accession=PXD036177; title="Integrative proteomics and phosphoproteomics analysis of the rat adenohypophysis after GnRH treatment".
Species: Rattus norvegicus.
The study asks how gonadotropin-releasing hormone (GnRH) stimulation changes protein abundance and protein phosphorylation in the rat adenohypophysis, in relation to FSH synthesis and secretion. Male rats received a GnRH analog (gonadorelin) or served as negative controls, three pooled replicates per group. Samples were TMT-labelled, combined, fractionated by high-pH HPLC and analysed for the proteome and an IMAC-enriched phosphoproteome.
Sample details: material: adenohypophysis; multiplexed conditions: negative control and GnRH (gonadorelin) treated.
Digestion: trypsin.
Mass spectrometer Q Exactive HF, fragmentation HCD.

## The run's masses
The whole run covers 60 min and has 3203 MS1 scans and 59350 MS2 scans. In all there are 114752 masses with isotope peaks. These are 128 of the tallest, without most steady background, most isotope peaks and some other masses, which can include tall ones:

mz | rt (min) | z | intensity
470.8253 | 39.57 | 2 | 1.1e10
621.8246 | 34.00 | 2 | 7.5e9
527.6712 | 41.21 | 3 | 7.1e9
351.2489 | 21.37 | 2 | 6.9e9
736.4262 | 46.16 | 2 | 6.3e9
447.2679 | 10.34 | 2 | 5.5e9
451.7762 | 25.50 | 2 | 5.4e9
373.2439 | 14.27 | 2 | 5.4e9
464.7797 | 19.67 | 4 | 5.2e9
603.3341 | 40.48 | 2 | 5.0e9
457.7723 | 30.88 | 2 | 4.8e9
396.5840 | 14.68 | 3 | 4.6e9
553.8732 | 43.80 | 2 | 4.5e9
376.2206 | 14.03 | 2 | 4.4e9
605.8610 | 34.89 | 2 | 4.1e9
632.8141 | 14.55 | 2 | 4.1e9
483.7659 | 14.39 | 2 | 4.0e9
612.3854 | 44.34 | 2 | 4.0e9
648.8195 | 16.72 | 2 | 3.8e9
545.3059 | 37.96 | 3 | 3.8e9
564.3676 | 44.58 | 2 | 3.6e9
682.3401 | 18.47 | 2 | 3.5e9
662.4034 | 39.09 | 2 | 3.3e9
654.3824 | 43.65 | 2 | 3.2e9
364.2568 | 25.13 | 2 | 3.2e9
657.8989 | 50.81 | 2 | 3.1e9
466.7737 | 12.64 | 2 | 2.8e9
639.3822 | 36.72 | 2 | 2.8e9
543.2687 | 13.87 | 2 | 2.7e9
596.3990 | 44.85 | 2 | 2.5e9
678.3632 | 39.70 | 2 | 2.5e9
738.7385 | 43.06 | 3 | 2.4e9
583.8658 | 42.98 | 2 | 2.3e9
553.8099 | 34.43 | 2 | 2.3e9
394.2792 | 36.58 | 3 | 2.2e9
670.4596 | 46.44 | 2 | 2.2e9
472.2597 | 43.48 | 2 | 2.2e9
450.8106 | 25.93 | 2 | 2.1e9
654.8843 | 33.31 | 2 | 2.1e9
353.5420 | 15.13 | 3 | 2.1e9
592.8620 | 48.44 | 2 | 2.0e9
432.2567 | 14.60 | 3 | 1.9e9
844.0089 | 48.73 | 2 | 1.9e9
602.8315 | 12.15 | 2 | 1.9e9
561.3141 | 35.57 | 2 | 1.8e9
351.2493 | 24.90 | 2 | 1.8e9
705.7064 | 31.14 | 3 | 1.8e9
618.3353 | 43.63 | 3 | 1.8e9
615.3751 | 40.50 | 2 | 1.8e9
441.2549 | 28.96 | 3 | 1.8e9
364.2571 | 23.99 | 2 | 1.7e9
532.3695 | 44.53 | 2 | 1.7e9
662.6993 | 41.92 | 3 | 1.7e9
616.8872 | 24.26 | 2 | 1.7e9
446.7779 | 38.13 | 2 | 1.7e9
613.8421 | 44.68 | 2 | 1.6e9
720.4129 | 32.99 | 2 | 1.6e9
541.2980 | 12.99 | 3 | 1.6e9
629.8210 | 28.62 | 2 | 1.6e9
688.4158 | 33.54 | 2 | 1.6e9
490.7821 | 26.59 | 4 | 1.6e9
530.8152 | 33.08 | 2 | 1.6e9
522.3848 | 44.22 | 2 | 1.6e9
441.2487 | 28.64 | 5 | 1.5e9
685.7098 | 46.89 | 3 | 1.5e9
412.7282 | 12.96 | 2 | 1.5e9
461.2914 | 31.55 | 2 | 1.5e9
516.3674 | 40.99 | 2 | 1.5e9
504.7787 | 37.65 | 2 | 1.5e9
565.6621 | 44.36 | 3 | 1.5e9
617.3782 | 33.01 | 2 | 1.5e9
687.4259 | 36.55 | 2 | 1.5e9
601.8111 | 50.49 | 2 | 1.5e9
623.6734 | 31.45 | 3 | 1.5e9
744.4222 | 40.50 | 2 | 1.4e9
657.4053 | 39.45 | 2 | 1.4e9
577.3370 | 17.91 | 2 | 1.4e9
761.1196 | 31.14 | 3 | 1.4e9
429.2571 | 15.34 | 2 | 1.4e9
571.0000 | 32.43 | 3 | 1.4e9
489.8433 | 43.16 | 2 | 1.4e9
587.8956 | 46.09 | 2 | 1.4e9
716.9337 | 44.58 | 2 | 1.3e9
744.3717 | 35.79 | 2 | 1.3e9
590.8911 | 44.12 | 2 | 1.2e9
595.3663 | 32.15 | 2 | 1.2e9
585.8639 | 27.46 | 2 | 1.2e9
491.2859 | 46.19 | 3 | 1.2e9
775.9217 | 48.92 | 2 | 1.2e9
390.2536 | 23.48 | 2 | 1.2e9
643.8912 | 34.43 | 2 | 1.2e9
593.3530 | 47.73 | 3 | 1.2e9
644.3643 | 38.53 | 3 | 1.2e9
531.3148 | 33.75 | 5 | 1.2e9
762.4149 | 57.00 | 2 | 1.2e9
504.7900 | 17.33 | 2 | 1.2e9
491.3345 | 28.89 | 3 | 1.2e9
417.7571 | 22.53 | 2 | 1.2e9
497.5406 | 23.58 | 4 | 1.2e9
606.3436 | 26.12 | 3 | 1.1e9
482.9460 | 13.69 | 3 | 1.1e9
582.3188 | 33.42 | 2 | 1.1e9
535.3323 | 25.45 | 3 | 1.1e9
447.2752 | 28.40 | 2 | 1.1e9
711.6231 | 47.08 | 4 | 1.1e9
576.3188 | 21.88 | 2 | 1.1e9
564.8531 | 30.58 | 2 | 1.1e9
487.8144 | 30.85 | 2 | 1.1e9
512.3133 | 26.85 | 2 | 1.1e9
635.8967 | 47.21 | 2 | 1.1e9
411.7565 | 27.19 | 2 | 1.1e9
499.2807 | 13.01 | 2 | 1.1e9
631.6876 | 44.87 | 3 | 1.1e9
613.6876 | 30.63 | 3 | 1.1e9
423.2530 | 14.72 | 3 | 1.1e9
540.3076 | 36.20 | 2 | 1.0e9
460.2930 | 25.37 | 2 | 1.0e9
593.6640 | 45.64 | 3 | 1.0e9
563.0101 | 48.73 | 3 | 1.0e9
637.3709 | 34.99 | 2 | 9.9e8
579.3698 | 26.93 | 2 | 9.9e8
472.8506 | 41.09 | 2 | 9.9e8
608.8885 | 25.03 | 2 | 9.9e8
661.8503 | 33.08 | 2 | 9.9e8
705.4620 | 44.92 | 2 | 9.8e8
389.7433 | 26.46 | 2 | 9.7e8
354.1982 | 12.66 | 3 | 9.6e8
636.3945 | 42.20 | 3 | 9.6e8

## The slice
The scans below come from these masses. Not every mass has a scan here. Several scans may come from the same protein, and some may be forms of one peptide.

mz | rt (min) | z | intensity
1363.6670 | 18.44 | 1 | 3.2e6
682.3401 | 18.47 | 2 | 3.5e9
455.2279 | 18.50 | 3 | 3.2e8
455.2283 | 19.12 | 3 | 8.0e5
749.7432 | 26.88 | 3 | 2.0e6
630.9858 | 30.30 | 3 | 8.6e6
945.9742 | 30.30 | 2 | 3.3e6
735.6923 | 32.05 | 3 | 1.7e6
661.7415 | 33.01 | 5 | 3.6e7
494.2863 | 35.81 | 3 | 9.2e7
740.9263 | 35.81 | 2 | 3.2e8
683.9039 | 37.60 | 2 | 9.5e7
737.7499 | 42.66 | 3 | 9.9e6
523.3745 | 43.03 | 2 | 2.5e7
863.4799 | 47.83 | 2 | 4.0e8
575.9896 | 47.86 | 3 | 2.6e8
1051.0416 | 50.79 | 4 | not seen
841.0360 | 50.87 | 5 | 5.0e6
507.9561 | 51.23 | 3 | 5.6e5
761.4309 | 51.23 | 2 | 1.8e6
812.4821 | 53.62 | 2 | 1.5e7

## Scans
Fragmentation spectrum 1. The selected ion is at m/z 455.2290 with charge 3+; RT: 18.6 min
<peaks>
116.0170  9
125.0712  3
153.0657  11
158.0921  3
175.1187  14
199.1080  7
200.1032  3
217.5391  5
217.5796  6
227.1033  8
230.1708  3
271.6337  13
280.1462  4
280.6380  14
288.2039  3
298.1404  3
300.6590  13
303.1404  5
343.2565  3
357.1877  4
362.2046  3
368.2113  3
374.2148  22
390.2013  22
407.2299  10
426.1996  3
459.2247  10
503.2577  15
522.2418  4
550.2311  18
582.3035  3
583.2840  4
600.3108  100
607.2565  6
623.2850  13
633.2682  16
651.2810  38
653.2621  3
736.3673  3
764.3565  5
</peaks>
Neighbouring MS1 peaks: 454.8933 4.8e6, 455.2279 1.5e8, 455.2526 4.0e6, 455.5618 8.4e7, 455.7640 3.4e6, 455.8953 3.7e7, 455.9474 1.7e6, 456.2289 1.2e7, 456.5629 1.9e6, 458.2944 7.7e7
Match: (+229.16)-C(+57.02)C(+57.02)TLPEAQR (99%)
Fragment ions: 600.3108 y5; 651.2810 b3; 390.2013 b1; 374.2148 y3; 550.2311 b2; 633.2682 b3-H2O; 503.2577 y4; 175.1187 y1; 300.6590 y5 2+; 623.2850 a3; 227.1033 int PE; 199.1080 int PE-CO; 764.3565 b4; 583.2840 y5-NH3; 357.1877 y3-NH3; 522.2418 a2; 736.3673 a4; 230.1708 intact tag; 362.2046 a1; 426.1996 int PEAQ; 200.1032 int AQ; 158.0921 y1-NH3; 582.3035 y5-H2O; 298.1404 int PEA

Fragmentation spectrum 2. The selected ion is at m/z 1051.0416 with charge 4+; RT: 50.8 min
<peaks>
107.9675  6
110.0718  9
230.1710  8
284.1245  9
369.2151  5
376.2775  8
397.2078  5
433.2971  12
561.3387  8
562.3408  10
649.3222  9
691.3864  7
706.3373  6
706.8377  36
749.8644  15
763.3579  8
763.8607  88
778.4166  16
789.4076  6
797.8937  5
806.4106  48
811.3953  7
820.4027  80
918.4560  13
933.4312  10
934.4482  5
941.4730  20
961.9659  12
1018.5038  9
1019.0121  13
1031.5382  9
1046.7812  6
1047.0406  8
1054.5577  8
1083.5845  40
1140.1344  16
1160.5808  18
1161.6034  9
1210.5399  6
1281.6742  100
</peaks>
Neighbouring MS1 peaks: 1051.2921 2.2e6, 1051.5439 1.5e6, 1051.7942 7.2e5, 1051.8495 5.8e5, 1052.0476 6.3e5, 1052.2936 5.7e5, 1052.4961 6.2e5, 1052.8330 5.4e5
Match: (+229.16)-SQC(+57.02)LAEIEHDNIPADLPSIAADFVEDK(+229.16)EVC(+57.02)K(+229.16) (90%)
Fragment ions: 1281.6742 y19 2+; 763.8607 b11 2+; 820.4027 b12 2+; 1083.5845 y15 2+; 706.8377 b10 2+; 1160.5808 b8; 1140.1344 y16 2+; 1019.0121 b16 2+ M+1; 918.4560 b6; 961.9659 b15 2+; 649.3222 b9 2+; 110.0718 Imm-H; 284.1245 int PAD; 1018.5038 b16 2+; 1031.5382 b7; 1047.0406 parent-NH3 4+ M+1; 230.1710 intact tag; 561.3387 y5 2+; 376.2775 y1; 811.3953 b12-H2O 2+; 789.4076 b5; 1046.7812 parent-NH3 4+; 369.2151 int PSIA; 397.2078 int IPAD

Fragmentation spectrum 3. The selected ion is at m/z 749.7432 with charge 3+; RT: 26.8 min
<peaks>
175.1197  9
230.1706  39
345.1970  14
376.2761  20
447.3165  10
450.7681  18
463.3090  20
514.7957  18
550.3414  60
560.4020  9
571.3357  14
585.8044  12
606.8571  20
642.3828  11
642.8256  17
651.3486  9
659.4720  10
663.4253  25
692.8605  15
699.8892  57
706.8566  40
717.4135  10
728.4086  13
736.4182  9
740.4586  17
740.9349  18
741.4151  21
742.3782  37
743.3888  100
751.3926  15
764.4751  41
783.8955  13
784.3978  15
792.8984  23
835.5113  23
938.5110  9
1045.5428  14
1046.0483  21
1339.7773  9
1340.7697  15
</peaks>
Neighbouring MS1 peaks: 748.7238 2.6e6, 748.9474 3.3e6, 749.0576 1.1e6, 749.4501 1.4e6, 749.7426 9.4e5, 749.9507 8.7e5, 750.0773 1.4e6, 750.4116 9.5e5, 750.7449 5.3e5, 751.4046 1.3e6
Match: (+229.16)-K(+229.16)YMC(+57.02)ENQATISSK(+229.16) (99%)
Fragment ions: 550.3414 y3; 764.4751 y5; 706.8566 b7 2+; 230.1706 intact tag; 742.3782 b8 2+; 663.4253 y4; 792.8984 b9 2+; 835.5113 y6; 463.3090 y2; 376.2761 y1; 642.8256 b6 2+; 784.3978 b9-H2O 2+ M+1; 783.8955 b9-H2O 2+; 585.8044 b5 2+

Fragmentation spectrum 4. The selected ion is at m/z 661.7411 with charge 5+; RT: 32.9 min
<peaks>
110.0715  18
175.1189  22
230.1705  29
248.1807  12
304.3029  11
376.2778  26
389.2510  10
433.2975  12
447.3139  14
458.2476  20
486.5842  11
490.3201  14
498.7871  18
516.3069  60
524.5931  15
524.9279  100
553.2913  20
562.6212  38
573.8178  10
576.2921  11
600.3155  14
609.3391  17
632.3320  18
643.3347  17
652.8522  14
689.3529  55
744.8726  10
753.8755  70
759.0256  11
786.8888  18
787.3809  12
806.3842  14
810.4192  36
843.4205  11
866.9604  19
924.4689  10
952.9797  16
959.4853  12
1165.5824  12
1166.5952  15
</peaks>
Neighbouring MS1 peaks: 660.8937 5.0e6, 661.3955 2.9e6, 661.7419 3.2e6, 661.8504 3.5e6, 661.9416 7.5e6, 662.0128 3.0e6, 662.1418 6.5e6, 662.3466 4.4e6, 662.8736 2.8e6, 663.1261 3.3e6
Match: (+229.16)-INK(+229.16)EC(+57.02)C(+57.02)HGDLLEC(+57.02)ADDRAELAK(+229.16) (99%)
Fragment ions: 524.9279 b9 3+; 753.8755 y11 2+; 516.3069 y7 2+; 689.3529 y10 2+; 562.6212 b10 3+; 810.4192 y12 2+; 230.1705 intact tag; 376.2778 y1; 866.9604 y13 2+; 632.3320 b6 2+; 110.0715 Imm-H; 786.8888 b9 2+; 643.3347 b12 3+; 609.3391 y9 2+; 952.9797 y15 2+; 447.3139 y2; 600.3155 b11 3+; 486.5842 b8 3+; 843.4205 b10 2+; 744.8726 y11-H2O 2+; 924.4689 y14 2+; 573.8178 y8 2+

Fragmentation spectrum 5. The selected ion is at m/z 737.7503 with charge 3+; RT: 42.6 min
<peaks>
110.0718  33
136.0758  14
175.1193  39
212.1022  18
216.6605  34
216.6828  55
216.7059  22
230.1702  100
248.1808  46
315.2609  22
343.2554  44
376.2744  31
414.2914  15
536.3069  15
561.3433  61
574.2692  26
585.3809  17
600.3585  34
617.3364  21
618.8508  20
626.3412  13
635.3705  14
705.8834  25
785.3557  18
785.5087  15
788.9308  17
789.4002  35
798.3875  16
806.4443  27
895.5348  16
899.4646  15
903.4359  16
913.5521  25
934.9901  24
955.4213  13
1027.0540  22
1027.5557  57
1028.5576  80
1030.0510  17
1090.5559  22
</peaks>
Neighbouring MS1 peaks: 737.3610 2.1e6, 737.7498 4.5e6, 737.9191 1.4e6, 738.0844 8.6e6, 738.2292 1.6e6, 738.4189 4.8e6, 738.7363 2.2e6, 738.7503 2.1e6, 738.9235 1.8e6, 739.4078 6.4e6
Match: (+229.16)-IAADFVEDK(+229.16)EVC(+57.02)K(+229.16) (99%)
Fragment ions: 230.1702 intact tag; 561.3433 y5 2+; 343.2554 b1; 600.3585 b4; 376.2744 y1; 806.4443 y9 2+; 934.9901 y12 2+; 315.2609 a1; 1090.5559 b8; 618.8508 y6 2+; 788.9308 b10 2+; 899.4646 y11 2+; 414.2914 b2; 536.3069 y2; 635.3705 y3

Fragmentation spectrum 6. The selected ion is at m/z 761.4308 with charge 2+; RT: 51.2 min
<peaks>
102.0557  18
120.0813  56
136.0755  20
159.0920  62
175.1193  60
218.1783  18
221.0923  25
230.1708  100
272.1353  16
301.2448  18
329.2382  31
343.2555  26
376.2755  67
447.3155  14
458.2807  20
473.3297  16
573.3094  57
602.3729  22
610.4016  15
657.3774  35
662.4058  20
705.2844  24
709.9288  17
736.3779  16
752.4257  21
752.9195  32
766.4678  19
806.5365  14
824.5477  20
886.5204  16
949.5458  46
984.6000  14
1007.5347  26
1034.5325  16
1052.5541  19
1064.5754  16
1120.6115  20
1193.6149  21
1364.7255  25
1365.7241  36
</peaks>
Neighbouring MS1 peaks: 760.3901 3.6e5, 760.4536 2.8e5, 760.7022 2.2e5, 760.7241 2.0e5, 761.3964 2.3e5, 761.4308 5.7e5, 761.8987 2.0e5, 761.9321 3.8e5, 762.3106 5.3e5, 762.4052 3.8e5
Match: (+229.16)-VEDYLSAILNR (99%)
Fragment ions: 230.1708 intact tag; 175.1193 y1; 573.3094 b3; 949.5458 y8; 752.9195 parent-NH3 2+; 329.2382 b1; 1007.5347 b7; 752.4257 parent-H2O 2+; 1193.6149 y10; 136.0755 Imm-Y; 1120.6115 b8; 458.2807 b2; 301.2448 a1; 102.0557 Imm-E; 1064.5754 y9; 272.1353 y2-NH3; 736.3779 b4

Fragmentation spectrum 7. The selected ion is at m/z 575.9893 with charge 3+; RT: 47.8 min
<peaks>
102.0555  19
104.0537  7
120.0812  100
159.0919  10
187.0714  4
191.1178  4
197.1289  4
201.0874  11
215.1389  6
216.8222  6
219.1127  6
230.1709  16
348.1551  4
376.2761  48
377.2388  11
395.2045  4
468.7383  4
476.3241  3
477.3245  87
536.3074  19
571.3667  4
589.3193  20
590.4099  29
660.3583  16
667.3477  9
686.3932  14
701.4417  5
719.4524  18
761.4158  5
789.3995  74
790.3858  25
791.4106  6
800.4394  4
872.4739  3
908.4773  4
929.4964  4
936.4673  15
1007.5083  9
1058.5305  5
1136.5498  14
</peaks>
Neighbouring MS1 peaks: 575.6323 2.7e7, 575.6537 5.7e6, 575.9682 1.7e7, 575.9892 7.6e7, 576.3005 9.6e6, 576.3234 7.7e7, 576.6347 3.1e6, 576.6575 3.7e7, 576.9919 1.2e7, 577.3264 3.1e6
Match: (+229.16)-FPN(+0.98)AEFAEITK(+229.16) (98%)
Fragment ions: 120.0812 Imm-F; 477.3245 y2; 789.3995 b5; 376.2761 y1; 590.4099 y3; 589.3193 b3; 102.0555 Imm-E; 719.4524 y4; 660.3583 b4; 230.1709 intact tag; 936.4673 b6; 1136.5498 b8; 201.0874 int AE; 377.2388 b1; 1007.5083 b7; 215.1389 int IT; 219.1127 int FA; 701.4417 y4-H2O; 348.1551 int AEF; 191.1178 int FA-CO; 187.0714 int N(+0.98)A; 197.1289 int IT-H2O; 908.4773 a6

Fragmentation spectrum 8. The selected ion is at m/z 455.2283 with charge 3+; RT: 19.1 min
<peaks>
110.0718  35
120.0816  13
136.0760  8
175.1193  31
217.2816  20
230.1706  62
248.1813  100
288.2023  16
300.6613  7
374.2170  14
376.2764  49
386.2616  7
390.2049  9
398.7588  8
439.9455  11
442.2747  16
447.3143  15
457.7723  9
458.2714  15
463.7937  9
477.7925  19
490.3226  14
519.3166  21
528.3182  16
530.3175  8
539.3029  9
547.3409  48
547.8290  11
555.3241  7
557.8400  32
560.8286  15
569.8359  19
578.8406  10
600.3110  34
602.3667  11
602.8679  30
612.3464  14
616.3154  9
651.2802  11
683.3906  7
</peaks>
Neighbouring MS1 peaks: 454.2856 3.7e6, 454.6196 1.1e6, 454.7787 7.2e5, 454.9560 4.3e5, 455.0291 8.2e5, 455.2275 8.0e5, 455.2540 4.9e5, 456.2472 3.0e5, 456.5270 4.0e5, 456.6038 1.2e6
Same precursor as scan 1. The peaks in common include that scan's b1, b3, y1, y3, y5 and y5 2+.
Match: (+229.16)-C(+57.02)C(+57.02)TLPEAQR (90%)
Fragment ions: 230.1706 intact tag; 600.3110 y5; 175.1193 y1; 374.2170 y3; 651.2802 b3; 390.2049 b1; 300.6613 y5 2+

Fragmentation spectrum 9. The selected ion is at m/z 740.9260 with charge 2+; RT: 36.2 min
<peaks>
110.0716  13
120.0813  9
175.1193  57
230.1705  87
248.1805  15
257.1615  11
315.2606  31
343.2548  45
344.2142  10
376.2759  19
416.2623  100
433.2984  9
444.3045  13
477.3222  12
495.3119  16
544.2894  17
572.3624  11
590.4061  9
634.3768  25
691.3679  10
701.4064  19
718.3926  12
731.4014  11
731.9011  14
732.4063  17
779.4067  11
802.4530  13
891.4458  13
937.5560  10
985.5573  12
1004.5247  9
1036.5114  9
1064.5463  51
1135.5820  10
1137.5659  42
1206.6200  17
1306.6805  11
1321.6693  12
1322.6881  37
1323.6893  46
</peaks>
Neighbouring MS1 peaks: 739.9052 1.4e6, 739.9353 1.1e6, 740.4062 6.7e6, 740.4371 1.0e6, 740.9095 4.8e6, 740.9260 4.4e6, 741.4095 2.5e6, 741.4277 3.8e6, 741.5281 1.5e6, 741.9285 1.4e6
Relative to scan 7, the neutral mass is about 245.11 Da lighter. Shared peaks include scan 7's y1, y2 and y3. Moved by the same mass: scan 7's b3 to 344.2142 (b1 here), b5 to 544.2894 (b3 here), b6 to 691.3679 (b4 here), b8 to 891.4458 (b6 here).
Match: (+229.16)-NAEFAEITK(+229.16) (99%)
Fragment ions: 230.1705 intact tag; 376.2759 y1; 732.4063 parent-NH3 2+; 544.2894 b3; 891.4458 b6; 477.3222 y2; 691.3679 b4; 344.2142 b1; 937.5560 y6; 590.4061 y3; 1004.5247 b7; 120.0813 Imm-F

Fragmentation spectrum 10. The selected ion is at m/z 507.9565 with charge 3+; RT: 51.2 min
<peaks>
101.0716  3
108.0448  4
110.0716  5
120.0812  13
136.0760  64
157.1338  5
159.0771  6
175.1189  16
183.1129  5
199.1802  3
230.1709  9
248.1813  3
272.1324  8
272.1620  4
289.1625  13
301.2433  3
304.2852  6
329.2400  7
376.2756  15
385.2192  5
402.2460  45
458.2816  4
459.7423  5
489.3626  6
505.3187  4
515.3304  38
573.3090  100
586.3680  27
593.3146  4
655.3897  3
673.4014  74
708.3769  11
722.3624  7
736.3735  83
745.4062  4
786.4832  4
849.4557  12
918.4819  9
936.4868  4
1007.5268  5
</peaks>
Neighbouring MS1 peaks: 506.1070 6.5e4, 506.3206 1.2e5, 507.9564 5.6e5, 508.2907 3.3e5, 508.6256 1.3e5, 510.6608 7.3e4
The same neutral mass as scan 6, at another charge and at about the same time. The peaks in common include scan 6's b1, b2, b3, b4, b7 and y1.
Match: (+229.16)-VEDYLSAILNR (99%)
Fragment ions: 573.3090 b3; 736.3735 b4; 673.4014 y6; 136.0760 Imm-Y; 402.2460 y3; 515.3304 y4; 586.3680 y5; 175.1189 y1; 289.1625 y2; 849.4557 b5; 708.3769 a4; 230.1709 intact tag; 918.4819 b6-H2O; 272.1324 y2-NH3; 329.2400 b1; 159.0771 int SA; 385.2192 y3-NH3; 1007.5268 b7; 458.2816 b2; 272.1620 int LSA; 936.4868 b6; 786.4832 y7; 301.2433 a1; 655.3897 y6-H2O

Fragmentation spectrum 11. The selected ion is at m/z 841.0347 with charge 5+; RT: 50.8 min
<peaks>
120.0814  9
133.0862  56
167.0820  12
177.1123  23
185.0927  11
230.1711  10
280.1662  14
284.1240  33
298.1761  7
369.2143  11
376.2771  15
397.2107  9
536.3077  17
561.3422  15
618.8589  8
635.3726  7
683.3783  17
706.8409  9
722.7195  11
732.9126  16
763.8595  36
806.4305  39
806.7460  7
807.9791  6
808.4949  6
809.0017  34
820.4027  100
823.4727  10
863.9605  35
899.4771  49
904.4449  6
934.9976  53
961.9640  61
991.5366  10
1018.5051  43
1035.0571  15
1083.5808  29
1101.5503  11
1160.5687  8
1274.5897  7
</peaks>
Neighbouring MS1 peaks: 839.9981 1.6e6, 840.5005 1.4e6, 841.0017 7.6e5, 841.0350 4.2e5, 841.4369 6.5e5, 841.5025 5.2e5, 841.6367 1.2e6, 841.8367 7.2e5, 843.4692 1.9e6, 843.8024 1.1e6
Same neutral mass as scan 2, at another charge and at about the same time. The peaks in common include scan 2's b10 2+, b11 2+, b12 2+, b15 2+, b16 2+, y1, y5 2+ and y15 2+.
Match: (+229.16)-SQC(+57.02)LAEIEHDNIPADLPSIAADFVEDK(+229.16)EVC(+57.02)K(+229.16) (99%)
Fragment ions: 820.4027 b12 2+; 961.9640 b15 2+; 934.9976 y12 2+; 899.4771 y11 2+; 1018.5051 b16 2+; 763.8595 b11 2+; 863.9605 y10 2+; 284.1240 int PAD; 1083.5808 y15 2+; 683.3783 y7 2+; 536.3077 y2; 732.9126 y8 2+; 561.3422 y5 2+; 1035.0571 y14 2+; 376.2771 y1; 280.1662 int LPS-H2O; 167.0820 int PS-H2O; 1101.5503 b18-H2O 2+; 369.2143 int PSIA; 185.0927 int PS; 722.7195 y15 3+; 991.5366 y13 2+; 230.1711 intact tag; 397.2107 int IPAD; 120.0814 Imm-F; 706.8409 b10 2+; 618.8589 y6 2+; 635.3726 y3; 298.1761 int LPS; 904.4449 b14 2+

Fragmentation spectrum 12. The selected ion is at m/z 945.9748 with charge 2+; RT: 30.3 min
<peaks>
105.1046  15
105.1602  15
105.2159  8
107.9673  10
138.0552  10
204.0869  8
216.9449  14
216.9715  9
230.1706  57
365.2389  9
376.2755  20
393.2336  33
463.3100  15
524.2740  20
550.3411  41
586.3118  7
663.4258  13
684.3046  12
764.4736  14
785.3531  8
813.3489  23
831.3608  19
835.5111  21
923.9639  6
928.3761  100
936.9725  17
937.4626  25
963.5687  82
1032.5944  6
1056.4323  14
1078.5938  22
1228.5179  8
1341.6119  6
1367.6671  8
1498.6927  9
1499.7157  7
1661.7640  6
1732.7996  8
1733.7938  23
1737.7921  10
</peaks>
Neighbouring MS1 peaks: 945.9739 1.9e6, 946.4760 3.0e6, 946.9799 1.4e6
Relative to scan 3, the neutral mass is about 356.27 Da lighter. Shared peaks include that scan's y1, y2, y3, y4, y5 and y6.
Match: (+229.16)-YMC(+57.02)EN(+0.98)QATISSK(+229.16) (99%)
Fragment ions: 928.3761 b5; 963.5687 y7; 230.1706 intact tag; 550.3411 y3; 393.2336 b1; 937.4626 parent-NH3 2+; 813.3489 b4; 1078.5938 y8; 835.5111 y6; 524.2740 b2; 376.2755 y1; 936.9725 parent-H2O 2+; 463.3100 y2; 1056.4323 b6; 764.4736 y5; 663.4258 y4; 684.3046 b3; 365.2389 a1; 1367.6671 y10; 1228.5179 b8; 785.3531 a4; 1341.6119 b9

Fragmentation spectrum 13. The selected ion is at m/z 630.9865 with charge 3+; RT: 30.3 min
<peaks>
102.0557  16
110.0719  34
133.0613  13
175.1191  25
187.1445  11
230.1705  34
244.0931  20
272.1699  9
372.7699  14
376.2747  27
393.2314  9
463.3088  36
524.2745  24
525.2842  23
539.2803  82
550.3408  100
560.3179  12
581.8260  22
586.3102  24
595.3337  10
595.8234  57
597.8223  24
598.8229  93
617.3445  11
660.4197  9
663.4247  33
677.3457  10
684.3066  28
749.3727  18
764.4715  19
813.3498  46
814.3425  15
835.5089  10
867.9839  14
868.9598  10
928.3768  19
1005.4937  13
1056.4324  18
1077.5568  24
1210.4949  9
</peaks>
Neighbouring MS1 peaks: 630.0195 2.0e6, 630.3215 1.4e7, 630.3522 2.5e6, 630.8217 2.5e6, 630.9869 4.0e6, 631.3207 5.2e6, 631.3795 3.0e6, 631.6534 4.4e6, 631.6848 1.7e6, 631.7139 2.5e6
The same neutral mass as scan 12, at another charge and at about the same time. Shared peaks include scan 12's b5, b6, y1, y2, y3, y4, y5 and y6.
Match: (+229.16)-YMC(+57.02)EN(+0.98)QATISSK(+229.16) (98%)
Fragment ions: 550.3408 y3; 813.3498 b4; 463.3088 y2; 230.1705 intact tag; 663.4247 y4; 684.3066 b3; 376.2747 y1; 524.2745 b2; 928.3768 b5; 764.4715 y5; 1056.4324 b6; 102.0557 Imm-E; 835.5089 y6; 393.2314 b1

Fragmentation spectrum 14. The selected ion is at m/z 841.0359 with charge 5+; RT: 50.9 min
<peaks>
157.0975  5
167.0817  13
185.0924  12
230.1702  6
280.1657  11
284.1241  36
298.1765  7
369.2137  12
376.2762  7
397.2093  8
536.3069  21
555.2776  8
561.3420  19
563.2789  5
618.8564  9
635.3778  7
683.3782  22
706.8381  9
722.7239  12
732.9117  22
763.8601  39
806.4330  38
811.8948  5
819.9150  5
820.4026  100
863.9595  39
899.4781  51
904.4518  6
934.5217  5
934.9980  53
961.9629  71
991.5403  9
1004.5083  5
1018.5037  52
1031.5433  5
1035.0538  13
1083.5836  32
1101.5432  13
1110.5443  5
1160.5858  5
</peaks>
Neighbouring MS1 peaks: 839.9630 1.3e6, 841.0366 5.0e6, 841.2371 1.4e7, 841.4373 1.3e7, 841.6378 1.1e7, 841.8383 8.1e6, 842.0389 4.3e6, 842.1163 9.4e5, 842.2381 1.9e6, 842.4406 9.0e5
Same neutral mass as scan 2, in a different charge state and at about the same time. The peaks in common include scan 2's b10 2+, b11 2+, b12 2+, b15 2+, b16 2+, y1, y5 2+ and y15 2+.
Match: (+229.16)-SQC(+57.02)LAEIEHDNIPADLPSIAADFVEDK(+229.16)EVC(+57.02)K(+229.16) (99%)
Fragment ions: 820.4026 b12 2+; 961.9629 b15 2+; 934.9980 y12 2+; 1018.5037 b16 2+; 899.4781 y11 2+; 863.9595 y10 2+; 763.8601 b11 2+; 284.1241 int PAD; 1083.5836 y15 2+; 683.3782 y7 2+; 732.9117 y8 2+; 536.3069 y2; 561.3420 y5 2+; 1101.5432 b18-H2O 2+; 167.0817 int PS-H2O; 1035.0538 y14 2+; 722.7239 y15 3+; 185.0924 int PS; 369.2137 int PSIA; 280.1657 int LPS-H2O; 991.5403 y13 2+; 618.8564 y6 2+; 706.8381 b10 2+; 555.2776 int PSIAAD; 397.2093 int IPAD; 376.2762 y1; 298.1765 int LPS; 635.3778 y3; 230.1702 intact tag; 904.4518 b14 2+; 1110.5443 b18 2+; 157.0975 int PS-CO; 1160.5858 b8; 811.8948 b12-NH3 2+; 1031.5433 b7

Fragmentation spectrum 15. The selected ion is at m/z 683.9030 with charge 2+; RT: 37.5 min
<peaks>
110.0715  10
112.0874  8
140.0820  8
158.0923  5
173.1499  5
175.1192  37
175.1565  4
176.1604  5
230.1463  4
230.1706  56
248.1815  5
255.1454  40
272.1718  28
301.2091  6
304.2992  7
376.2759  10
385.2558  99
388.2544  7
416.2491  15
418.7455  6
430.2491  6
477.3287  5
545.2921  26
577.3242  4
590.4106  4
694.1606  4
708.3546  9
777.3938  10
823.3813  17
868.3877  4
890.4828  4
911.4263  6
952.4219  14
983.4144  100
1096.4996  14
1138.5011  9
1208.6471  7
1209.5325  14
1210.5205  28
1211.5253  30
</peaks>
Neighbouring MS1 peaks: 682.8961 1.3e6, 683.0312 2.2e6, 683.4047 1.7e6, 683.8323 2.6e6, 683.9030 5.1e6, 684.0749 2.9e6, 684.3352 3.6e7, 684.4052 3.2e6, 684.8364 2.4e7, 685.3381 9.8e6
Compared with scan 9, this peptide measures about 114.05 Da lighter. The peaks in common include that scan's y1, y2 and y3. Moved by the same mass: scan 9's b3 to 430.2491 (b2 here), b4 to 577.3242 (b3 here), b6 to 777.3938 (b5 here), b7 to 890.4828 (b6 here).
Match: (+229.16)-AEFAEITK(+229.16) (80%)
Fragment ions: 230.1706 intact tag; 376.2759 y1; 777.3938 b5; 430.2491 b2; 301.2091 b1; 477.3287 y2; 590.4106 y3; 577.3242 b3; 890.4828 b6

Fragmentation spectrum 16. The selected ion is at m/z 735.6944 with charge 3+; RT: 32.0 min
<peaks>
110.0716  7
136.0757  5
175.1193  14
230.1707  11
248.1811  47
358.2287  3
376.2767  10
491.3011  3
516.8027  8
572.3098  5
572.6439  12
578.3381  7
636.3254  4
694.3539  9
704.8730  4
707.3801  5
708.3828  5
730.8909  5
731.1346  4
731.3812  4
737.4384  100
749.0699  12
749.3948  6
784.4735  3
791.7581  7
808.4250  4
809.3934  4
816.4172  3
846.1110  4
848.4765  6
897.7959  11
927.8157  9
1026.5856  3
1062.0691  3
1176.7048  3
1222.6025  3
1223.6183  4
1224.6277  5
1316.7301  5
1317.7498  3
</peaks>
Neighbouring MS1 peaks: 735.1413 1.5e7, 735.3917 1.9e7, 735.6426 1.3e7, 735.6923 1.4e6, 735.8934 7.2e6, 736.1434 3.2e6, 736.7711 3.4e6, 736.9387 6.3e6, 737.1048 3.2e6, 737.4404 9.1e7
Match: (+229.16)-YNEVLTQC(+57.02)C(+57.02)TESDK(+229.16) (90%)
Fragment ions: 230.1707 intact tag; 376.2767 y1; 578.3381 y3; 848.4765 b5; 136.0757 Imm-Y; 707.3801 y4; 636.3254 b3; 808.4250 y5; 491.3011 y2

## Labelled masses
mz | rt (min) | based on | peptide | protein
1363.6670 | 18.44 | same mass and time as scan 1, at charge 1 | (+229.16)-C(+57.02)C(+57.02)TLPEAQR | Alb
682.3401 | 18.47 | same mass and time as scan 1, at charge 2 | (+229.16)-C(+57.02)C(+57.02)TLPEAQR | Alb
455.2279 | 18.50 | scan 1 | (+229.16)-C(+57.02)C(+57.02)TLPEAQR | Alb
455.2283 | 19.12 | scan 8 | (+229.16)-C(+57.02)C(+57.02)TLPEAQR | Alb
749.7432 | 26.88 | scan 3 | (+229.16)-K(+229.16)YMC(+57.02)ENQATISSK(+229.16) | Alb
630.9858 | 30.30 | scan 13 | (+229.16)-YMC(+57.02)EN(+0.98)QATISSK(+229.16) | Alb
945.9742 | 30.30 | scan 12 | (+229.16)-YMC(+57.02)EN(+0.98)QATISSK(+229.16) | Alb
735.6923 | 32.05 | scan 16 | (+229.16)-YNEVLTQC(+57.02)C(+57.02)TESDK(+229.16) | Alb
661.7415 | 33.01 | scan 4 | (+229.16)-INK(+229.16)EC(+57.02)C(+57.02)HGDLLEC(+57.02)ADDRAELAK(+229.16) | Alb
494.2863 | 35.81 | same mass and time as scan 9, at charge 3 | (+229.16)-NAEFAEITK(+229.16) | Alb
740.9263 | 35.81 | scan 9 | (+229.16)-NAEFAEITK(+229.16) | Alb
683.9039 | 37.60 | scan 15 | (+229.16)-AEFAEITK(+229.16) (uncertain) | Alb, if the peptide is right
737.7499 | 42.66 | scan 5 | (+229.16)-IAADFVEDK(+229.16)EVC(+57.02)K(+229.16) | Alb
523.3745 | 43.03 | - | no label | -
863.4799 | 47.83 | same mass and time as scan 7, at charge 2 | (+229.16)-FPN(+0.98)AEFAEITK(+229.16) | Alb
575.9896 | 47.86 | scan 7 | (+229.16)-FPN(+0.98)AEFAEITK(+229.16) | Alb
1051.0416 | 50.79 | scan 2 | (+229.16)-SQC(+57.02)LAEIEHDNIPADLPSIAADFVEDK(+229.16)EVC(+57.02)K(+229.16) | Alb
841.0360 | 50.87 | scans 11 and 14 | (+229.16)-SQC(+57.02)LAEIEHDNIPADLPSIAADFVEDK(+229.16)EVC(+57.02)K(+229.16) | Alb
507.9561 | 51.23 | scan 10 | (+229.16)-VEDYLSAILNR | Alb
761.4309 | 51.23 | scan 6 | (+229.16)-VEDYLSAILNR | Alb
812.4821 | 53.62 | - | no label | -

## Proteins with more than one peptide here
- Scans 1, 2, 3, 4, 5, 6, 7, 8, 9, 10, 11, 12, 13, 14 and 16: 10 peptides of Albumin (Alb, P02770). These scans cover residues 185-198, 247-257, 265-298, 311-341, 461-469 and 473-483 of its 608 residues. Scan 15 may belong here too.